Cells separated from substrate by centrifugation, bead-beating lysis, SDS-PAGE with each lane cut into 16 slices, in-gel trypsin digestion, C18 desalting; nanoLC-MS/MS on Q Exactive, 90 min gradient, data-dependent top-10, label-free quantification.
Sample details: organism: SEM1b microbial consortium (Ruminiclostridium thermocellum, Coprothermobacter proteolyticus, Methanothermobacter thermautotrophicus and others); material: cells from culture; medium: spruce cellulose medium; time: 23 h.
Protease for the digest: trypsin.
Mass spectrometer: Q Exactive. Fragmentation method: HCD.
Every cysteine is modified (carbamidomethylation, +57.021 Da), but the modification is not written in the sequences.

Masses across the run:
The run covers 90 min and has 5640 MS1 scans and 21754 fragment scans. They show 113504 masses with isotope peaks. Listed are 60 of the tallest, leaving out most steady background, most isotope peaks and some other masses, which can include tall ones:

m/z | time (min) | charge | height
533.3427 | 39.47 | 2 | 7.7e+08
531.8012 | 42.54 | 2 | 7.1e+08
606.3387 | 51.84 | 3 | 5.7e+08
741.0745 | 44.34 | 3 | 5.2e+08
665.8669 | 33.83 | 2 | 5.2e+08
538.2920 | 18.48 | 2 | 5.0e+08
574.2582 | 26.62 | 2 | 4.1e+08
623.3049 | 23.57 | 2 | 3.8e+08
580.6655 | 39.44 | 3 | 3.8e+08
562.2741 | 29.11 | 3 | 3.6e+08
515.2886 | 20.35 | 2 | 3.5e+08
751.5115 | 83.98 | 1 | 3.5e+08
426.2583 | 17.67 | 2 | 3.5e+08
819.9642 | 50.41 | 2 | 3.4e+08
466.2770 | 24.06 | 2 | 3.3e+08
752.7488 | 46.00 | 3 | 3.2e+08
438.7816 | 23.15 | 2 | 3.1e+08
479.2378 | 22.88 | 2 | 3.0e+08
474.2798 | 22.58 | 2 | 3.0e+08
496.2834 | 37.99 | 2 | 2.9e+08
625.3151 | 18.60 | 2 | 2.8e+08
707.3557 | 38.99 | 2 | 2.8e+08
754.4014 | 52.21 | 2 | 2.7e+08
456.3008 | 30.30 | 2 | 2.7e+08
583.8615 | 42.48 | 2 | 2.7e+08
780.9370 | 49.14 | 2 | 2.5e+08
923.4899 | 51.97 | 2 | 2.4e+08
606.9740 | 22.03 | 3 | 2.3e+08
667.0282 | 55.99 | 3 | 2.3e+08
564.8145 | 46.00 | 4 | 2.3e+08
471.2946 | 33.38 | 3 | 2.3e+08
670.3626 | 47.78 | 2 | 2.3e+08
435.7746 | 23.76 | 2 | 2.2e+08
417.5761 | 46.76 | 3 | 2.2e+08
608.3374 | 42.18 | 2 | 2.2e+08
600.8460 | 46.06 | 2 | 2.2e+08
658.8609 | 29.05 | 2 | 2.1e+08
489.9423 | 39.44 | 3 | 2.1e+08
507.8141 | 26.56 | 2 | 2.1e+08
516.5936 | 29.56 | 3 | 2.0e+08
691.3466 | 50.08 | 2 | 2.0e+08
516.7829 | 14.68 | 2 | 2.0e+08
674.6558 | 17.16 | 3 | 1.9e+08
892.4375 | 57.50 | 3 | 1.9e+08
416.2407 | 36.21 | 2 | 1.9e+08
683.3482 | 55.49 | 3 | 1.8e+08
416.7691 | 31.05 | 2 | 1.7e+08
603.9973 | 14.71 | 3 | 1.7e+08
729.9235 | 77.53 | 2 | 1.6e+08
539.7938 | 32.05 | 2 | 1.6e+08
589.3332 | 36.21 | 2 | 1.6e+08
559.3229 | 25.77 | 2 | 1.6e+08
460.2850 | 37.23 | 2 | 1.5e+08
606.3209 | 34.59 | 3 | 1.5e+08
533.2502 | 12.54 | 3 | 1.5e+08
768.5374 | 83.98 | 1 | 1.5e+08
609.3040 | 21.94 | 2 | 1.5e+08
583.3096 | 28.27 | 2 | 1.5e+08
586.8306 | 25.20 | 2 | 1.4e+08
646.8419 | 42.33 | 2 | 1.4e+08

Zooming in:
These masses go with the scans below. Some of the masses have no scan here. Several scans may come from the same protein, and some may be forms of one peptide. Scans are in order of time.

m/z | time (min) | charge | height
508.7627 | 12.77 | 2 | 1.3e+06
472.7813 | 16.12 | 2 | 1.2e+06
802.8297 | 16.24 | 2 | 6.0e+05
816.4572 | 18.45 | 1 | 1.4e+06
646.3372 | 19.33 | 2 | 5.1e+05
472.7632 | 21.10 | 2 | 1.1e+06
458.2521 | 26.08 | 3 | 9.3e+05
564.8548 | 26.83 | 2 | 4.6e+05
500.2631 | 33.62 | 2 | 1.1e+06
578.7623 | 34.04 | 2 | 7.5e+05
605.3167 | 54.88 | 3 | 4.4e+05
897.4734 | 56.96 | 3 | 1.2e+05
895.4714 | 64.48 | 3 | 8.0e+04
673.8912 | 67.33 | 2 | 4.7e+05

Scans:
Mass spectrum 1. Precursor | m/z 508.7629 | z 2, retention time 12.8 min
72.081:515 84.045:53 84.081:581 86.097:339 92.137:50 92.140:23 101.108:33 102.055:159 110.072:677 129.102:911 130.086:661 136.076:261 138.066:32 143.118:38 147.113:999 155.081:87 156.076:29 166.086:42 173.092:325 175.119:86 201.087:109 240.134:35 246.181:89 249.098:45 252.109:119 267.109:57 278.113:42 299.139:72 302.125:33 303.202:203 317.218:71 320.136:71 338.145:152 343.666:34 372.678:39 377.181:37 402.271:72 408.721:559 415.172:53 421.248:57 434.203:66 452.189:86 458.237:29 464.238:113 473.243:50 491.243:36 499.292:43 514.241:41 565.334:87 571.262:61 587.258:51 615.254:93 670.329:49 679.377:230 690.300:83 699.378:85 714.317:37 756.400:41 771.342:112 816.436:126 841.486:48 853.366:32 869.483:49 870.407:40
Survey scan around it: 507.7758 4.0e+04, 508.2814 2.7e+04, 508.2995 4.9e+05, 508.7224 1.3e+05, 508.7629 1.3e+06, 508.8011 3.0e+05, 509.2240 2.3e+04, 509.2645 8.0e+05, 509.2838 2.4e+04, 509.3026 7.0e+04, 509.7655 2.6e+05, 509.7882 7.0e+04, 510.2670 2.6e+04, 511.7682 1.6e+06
Hits:
1) AEHNYVGVK (0.99)
From: Galactokinase (galK, L7VSA1, Thermoclostridium stercorarium)
Ion assignments:
72.081	imm. V
84.045	imm. E-H2O
84.081	imm. K-NH3
101.108	imm. K
102.055	imm. E
110.072	imm. H
129.102	y1-H2O
130.086	y1-NH3
136.076	imm. Y
147.113	y1
173.092	a2
201.087	b2
246.181	y2
249.098	int(EH-H2O)
252.109	int(HN)
267.109	int(EH)
278.113	int(NY)
303.202	y3
320.136	b3-H2O
338.145	b3
377.181	int(NYV)
402.271	y4
408.721	y7++
415.172	int(HNY)
434.203	int(NYVG)
452.189	b4
464.238	y8-H2O++
473.243	y8++
514.241	int(HNYV)
565.334	y5
587.258	a5
615.254	b5
679.377	y6
714.317	b6
771.342	b7
816.436	y7
870.407	b8
Probably co-isolated: KRGELDGIK/2 at m/z 508.30, with y3 317.218, b6 699.378, b7 756.400, b8 869.483

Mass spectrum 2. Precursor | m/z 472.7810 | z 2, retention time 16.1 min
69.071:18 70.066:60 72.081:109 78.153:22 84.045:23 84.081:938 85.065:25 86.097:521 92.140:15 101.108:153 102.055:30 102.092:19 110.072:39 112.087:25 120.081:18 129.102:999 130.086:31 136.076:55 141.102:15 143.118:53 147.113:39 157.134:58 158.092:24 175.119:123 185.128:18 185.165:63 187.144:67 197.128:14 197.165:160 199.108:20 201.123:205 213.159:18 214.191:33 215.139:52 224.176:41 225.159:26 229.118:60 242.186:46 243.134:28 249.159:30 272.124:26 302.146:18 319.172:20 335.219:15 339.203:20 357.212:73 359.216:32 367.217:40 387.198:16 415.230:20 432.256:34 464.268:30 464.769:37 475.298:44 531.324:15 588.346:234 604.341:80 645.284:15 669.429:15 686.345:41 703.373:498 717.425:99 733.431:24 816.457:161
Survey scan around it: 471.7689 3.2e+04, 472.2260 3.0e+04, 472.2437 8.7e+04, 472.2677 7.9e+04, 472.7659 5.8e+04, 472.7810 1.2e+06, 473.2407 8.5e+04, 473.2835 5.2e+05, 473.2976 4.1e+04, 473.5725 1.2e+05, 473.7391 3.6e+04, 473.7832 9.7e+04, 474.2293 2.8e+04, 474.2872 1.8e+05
Hits:
1) KIN[Deamidated]GVLGSR (0.99)
From: Galactokinase (galK, L7VSA1, Thermoclostridium stercorarium)
Ion assignments:
72.081	imm. V
84.081	imm. K-NH3
86.097	imm. L/I
101.108	a1
112.087	imm. R-NH3
158.092	y1-NH3
175.119	y1
199.108	b4-NH3++
214.191	a2
224.176	b2-H2O
225.159	b2-NH3
242.186	b2
272.124	int(N[Deamidated]GV)
302.146	y3-NH3
319.172	y3
339.203	b3-H2O
357.212	b3
415.230	y4-NH3
432.256	y4
464.268	parent-NH3++
531.324	y5
588.346	y6
686.345	y7-NH3
703.373	y7
816.457	y8

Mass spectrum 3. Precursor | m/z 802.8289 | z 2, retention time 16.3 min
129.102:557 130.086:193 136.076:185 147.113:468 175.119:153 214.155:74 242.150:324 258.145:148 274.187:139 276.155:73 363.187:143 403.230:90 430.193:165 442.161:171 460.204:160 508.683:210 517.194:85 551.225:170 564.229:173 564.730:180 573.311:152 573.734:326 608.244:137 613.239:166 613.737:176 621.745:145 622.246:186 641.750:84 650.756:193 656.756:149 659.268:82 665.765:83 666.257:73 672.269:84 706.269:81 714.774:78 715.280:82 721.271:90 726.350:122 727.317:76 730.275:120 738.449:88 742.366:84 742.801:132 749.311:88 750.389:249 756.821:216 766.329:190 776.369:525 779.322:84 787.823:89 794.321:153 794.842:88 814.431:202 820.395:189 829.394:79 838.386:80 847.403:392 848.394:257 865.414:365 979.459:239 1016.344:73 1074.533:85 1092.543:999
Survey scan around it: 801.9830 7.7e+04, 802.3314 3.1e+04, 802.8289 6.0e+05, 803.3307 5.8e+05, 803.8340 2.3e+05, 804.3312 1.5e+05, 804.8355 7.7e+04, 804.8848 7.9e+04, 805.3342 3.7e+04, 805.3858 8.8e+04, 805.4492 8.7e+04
Hits: unknown

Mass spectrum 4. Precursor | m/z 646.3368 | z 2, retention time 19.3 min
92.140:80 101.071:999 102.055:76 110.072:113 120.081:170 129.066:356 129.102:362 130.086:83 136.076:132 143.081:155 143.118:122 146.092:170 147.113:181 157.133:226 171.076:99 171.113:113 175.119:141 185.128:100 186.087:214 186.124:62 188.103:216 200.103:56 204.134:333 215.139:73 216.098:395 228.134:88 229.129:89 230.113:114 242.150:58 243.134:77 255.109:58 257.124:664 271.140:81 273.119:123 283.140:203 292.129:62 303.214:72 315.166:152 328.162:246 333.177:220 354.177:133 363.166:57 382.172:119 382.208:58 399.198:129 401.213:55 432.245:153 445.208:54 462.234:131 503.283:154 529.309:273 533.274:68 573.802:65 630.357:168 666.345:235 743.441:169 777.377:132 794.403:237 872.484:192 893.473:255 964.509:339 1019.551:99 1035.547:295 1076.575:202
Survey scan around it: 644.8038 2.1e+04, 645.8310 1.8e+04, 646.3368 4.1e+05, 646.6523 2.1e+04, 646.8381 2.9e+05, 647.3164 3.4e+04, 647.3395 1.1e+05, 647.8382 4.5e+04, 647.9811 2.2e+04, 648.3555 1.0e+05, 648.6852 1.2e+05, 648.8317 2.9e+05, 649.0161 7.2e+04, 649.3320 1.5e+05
Hits:
1) NTGFELTPERK (0.99)
From: Beta-lactamase (Cst_c17230, L7VT47, Thermoclostridium stercorarium)
Ion assignments:
102.055	imm. E
120.081	imm. F
129.102	y1-H2O
130.086	y1-NH3
147.113	y1
188.103	a2
216.098	b2
255.109	b3-H2O
273.119	b3
303.214	y2
529.309	y4
630.357	y5
743.441	y6
872.484	y7
1019.551	y8
1076.575	y9

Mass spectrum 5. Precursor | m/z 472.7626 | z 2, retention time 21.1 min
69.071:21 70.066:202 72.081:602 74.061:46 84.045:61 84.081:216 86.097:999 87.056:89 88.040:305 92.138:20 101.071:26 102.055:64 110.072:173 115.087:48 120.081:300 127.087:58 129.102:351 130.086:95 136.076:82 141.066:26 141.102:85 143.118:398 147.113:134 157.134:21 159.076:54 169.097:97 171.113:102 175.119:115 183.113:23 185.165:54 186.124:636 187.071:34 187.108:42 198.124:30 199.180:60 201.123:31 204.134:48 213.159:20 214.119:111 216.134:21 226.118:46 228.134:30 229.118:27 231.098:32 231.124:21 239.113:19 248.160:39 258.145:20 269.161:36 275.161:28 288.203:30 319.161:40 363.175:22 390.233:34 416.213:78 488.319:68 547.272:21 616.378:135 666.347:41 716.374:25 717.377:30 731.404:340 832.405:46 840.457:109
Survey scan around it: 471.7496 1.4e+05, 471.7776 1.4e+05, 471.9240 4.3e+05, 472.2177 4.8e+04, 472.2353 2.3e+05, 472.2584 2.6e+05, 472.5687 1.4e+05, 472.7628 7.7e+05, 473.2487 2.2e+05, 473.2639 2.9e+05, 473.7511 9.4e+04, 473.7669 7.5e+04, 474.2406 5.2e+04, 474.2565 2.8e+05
Hits:
1) NVDGATVIR (0.75)
From: Uncharacterized protein (COPRO5265_0869, B5Y8W0, Coprothermobacter proteolyticus), if the peptide is right
Ion assignments:
72.081	imm. V
74.061	imm. T
86.097	imm. L/I
87.056	a1
88.040	imm. D
175.119	y1
183.113	int(TV-H2O)
185.165	int(VI-CO)
186.124	a2
201.123	int(TV)
213.159	int(VI)
214.119	b2
288.203	y2
488.319	y4
616.378	y6
731.404	y7

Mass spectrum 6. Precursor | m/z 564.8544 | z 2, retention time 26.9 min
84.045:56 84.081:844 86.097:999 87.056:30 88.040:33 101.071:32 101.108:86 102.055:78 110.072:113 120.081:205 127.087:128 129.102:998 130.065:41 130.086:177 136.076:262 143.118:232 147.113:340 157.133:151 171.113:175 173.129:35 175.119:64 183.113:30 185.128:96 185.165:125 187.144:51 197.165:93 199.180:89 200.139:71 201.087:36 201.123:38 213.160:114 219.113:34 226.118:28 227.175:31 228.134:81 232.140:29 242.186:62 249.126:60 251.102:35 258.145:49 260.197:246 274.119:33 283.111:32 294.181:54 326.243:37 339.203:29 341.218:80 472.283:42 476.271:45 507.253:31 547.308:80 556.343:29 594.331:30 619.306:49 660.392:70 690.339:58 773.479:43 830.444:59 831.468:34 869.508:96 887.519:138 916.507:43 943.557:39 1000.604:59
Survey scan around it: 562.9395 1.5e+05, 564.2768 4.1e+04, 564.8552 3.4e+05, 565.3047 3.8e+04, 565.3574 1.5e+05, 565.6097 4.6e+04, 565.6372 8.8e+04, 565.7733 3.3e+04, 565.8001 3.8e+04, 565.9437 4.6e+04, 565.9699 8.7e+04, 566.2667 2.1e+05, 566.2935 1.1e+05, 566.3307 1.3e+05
Hits:
1) KINLIATDLK (0.99)
From: Galactokinase (galK, L7VSA1, Thermoclostridium stercorarium)
Ion assignments:
84.081	imm. K-NH3
86.097	imm. L/I
87.056	imm. N
88.040	imm. D
101.108	a1
129.102	y1-H2O
130.086	y1-NH3
147.113	y1
242.186	b2
260.197	y2
339.203	b3-NH3
341.218	int(INL)
476.271	y4
547.308	y5
556.343	parent-NH3++
660.392	y6
773.479	y7
869.508	b8
887.519	y8
1000.604	y9

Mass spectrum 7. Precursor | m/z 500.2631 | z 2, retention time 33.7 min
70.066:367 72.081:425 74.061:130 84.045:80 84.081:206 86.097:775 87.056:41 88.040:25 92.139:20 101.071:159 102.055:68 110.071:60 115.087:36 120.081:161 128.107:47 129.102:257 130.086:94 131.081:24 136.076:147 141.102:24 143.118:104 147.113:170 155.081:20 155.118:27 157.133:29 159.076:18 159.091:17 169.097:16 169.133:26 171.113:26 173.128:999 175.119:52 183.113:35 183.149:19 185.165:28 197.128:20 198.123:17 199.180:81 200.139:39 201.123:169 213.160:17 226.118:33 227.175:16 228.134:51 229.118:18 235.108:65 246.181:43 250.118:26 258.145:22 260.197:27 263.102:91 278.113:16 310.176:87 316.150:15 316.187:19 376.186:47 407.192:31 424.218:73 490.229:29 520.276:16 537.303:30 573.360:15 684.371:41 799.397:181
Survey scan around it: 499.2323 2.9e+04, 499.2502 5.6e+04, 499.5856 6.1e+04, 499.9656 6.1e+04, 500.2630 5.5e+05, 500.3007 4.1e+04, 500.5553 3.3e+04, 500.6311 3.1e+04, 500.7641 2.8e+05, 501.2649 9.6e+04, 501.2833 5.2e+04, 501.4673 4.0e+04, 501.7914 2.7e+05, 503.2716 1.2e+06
Hits:
1) TVDFFKDK (0.65)
From: Transposase (SAMN05660923_02580, A0A1H3CY08, Tepidimicrobium xylanilyticum), if the peptide is right
Ion assignments:
72.081	imm. V
74.061	a1
84.081	imm. K-NH3
88.040	imm. D
120.081	imm. F
129.102	y1-H2O
130.086	y1-NH3
147.113	y1
173.128	a2
183.113	b2-H2O
201.123	b2
235.108	int(DF-CO)
263.102	int(DF)
316.150	b3
520.276	y4-NH3
537.303	y4
684.371	y5
799.397	y6

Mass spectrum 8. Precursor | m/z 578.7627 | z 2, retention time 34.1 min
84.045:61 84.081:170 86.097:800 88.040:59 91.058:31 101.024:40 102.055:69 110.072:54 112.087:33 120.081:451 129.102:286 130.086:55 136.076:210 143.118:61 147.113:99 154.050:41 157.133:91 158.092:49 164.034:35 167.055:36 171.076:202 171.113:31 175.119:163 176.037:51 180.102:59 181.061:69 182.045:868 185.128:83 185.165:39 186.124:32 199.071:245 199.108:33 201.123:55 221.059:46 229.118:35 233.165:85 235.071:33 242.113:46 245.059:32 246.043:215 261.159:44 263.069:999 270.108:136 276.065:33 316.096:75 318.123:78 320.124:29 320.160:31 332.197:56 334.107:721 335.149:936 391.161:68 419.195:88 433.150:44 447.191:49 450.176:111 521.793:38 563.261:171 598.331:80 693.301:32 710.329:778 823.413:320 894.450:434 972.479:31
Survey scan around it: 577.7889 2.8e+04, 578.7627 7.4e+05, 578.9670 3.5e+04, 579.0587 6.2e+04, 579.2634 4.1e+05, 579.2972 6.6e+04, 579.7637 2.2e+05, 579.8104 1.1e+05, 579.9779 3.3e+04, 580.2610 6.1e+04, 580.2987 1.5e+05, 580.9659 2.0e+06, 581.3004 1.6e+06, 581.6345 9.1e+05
Hits:
1) DM[Oxidation]AIFLDCR (0.99)
From: Galactokinase (galK, L7VSA1, Thermoclostridium stercorarium)
Ion assignments:
86.097	imm. L/I
88.040	a1
112.087	imm. R-NH3
120.081	imm. F
157.133	int(AI-CO)
158.092	y1-NH3
175.119	y1
185.128	int(AI)
199.071	b2-CH4SO
201.123	int(LD-CO)
229.118	int(LD)
233.165	int(IF-CO)
235.071	a2
245.059	b2-H2O
261.159	int(IF)
263.069	b2
270.108	b3-CH4SO
276.065	int(DC)
316.096	b3-H2O
318.123	y2-NH3
332.197	int(AIF)
334.107	b3
335.149	y2
419.195	a4
433.150	y3-NH3
447.191	b4
450.176	y3
563.261	y4
693.301	y5-NH3
710.329	y5
823.413	y6
894.450	y7

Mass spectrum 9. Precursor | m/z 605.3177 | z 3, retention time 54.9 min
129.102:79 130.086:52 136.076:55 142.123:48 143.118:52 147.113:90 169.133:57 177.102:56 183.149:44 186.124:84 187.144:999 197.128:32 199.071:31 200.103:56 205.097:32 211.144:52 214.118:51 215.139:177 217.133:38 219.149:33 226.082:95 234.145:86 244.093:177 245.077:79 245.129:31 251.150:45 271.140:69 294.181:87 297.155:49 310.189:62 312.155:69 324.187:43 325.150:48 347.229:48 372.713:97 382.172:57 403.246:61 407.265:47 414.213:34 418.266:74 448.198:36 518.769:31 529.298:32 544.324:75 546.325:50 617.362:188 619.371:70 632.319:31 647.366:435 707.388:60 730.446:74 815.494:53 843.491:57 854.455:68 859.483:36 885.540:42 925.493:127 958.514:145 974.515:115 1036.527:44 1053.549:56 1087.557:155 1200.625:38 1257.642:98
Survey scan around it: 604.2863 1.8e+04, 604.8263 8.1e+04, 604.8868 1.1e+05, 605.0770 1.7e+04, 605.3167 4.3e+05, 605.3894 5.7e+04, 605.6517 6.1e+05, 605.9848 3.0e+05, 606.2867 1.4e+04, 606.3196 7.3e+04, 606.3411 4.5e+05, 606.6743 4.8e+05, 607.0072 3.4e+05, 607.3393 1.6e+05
Hits:
1) TIENVGFQAFYHLFK (0.99)
From: TetR family transcriptional regulator (COPRO5265_1384, B5Y606, Coprothermobacter proteolyticus)
Ion assignments:
129.102	y1-H2O
130.086	y1-NH3
136.076	imm. Y
147.113	y1
187.144	a2
197.128	b2-H2O
215.139	b2
271.140	int(NVG)
294.181	y2
407.265	y3
414.213	int(YHL)
448.198	int(FYH)
518.769	y8-NH3++
544.324	y4
707.388	y5
854.455	y6
925.493	y7
1036.527	y8-NH3
1053.549	y8
1200.625	y9
1257.642	y10

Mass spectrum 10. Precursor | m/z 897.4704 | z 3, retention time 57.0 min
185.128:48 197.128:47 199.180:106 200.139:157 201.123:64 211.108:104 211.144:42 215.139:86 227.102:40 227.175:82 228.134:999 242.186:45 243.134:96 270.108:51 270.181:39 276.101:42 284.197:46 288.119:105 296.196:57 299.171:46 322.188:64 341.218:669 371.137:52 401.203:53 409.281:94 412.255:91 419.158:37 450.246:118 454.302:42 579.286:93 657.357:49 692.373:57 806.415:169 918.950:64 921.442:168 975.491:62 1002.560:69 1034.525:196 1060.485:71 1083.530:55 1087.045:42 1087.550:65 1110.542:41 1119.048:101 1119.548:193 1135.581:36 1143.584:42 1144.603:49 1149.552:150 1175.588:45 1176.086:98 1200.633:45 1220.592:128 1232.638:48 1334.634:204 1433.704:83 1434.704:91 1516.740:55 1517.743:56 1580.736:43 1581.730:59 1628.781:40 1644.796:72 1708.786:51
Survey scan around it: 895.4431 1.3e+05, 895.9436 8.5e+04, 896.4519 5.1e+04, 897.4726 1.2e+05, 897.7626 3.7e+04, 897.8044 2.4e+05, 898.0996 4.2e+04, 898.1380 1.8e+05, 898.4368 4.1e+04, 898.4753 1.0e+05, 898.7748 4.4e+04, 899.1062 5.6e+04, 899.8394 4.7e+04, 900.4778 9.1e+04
Hits: unknown

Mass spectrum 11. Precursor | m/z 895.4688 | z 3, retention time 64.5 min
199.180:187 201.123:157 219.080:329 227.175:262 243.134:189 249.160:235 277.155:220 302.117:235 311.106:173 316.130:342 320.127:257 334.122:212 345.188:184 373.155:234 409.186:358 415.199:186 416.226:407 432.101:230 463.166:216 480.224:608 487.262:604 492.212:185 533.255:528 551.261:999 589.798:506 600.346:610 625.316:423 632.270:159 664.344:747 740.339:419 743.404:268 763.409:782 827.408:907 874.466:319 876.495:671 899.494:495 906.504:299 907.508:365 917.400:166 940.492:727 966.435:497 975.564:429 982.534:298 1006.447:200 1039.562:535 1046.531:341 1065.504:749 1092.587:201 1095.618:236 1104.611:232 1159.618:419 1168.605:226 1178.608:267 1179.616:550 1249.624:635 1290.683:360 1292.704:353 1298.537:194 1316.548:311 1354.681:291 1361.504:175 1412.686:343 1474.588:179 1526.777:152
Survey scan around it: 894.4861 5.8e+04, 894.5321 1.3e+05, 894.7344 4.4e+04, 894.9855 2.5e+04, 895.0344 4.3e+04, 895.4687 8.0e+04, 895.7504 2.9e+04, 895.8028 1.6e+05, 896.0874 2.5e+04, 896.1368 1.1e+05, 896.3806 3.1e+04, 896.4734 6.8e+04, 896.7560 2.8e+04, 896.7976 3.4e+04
Hits:
1) [Gln->pyro-Glu]-QIRPM[Oxidation]DPEVLAYILM[Oxidation]GVSHTTGIK (0.90)
From: TetR family transcriptional regulator (COPRO5265_1384, B5Y606, Coprothermobacter proteolyticus)
Ion assignments:
201.123	y4-NH3++
533.255	b9++
589.798	b10++
625.316	b5
740.339	b6
743.404	y7
899.494	y9
966.435	b8
982.534	y10-CH4SO
1046.531	y10
1065.504	b9
1095.618	y11-CH4SO
1159.618	y11
1249.624	b11
1412.686	b12

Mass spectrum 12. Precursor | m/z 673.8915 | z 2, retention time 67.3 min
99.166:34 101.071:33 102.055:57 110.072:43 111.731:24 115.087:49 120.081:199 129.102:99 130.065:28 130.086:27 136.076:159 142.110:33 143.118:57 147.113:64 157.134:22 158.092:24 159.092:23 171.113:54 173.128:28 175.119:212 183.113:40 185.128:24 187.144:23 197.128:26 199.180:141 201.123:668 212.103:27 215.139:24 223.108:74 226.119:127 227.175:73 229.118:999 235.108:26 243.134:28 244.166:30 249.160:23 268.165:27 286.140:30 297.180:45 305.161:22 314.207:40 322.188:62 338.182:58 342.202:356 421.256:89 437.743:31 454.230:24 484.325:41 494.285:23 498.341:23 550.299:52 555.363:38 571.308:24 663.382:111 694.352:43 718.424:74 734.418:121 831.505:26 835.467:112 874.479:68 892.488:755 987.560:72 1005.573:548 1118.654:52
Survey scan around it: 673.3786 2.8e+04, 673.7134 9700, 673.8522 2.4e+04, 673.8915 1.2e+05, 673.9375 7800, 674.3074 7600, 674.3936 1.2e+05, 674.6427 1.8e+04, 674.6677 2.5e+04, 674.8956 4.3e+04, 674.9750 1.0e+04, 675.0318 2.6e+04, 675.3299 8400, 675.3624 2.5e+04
Hits:
1) DLILGTALEVFR (0.99)
From: TetR family transcriptional regulator (COPRO5265_1384, B5Y606, Coprothermobacter proteolyticus)
Ion assignments:
102.055	imm. E
120.081	imm. F
143.118	int(LG-CO)
157.134	int(AL-CO)
158.092	y1-NH3
171.113	int(LG)
175.119	y1
185.128	int(AL)
199.180	int(LI-CO)
201.123	a2
215.139	int(LE-CO)
227.175	int(LI)
229.118	b2
243.134	int(LE)
305.161	y2-NH3
314.207	a3
322.188	y2
342.202	b3
421.256	y3
437.743	y8-H2O++
494.285	y9-H2O++
550.299	y4
663.382	y5
734.418	y6
835.467	y7
874.479	y8-H2O
892.488	y8
987.560	y9-H2O
1005.573	y9
1118.654	y10

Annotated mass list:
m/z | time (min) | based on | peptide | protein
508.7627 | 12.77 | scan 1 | AEHNYVGVK | galK
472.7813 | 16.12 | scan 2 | KIN[Deamidated]GVLGSR | galK
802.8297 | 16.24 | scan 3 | not assigned | -
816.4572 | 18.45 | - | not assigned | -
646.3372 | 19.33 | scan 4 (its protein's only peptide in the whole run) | NTGFELTPERK | Beta-lactamase (L7VT47) (rests on one peptide)
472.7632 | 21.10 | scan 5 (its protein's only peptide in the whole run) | NVDGATVIR (uncertain) | Uncharacterized protein (B5Y8W0), if the peptide is right (rests on one peptide)
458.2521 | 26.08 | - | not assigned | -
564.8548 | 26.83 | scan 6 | KINLIATDLK | galK
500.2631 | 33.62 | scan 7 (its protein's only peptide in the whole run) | TVDFFKDK (uncertain) | Transposase (A0A1H3CY08), if the peptide is right (rests on one peptide)
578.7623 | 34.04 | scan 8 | DM[Oxidation]AIFLDCR | galK
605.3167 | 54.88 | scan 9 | TIENVGFQAFYHLFK | TetR family transcriptional regulator (B5Y606)
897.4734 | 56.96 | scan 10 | not assigned | -
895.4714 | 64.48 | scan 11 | [Gln->pyro-Glu]-QIRPM[Oxidation]DPEVLAYILM[Oxidation]GVSHTTGIK | TetR family transcriptional regulator (B5Y606)
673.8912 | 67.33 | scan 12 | DLILGTALEVFR | TetR family transcriptional regulator (B5Y606)

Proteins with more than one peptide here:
- Scans 1, 2, 6 and 8: 4 peptides of Galactokinase (galK, L7VSA1, Thermoclostridium stercorarium). These scans cover residues 63-72, 165-173, 188-196 and 332-340 of its 394 residues.
- Scans 9, 11 and 12: 3 peptides of TetR family transcriptional regulator (COPRO5265_1384, B5Y606, Coprothermobacter proteolyticus). These scans cover residues 9-20, 286-300 and 343-366 of its 407 residues.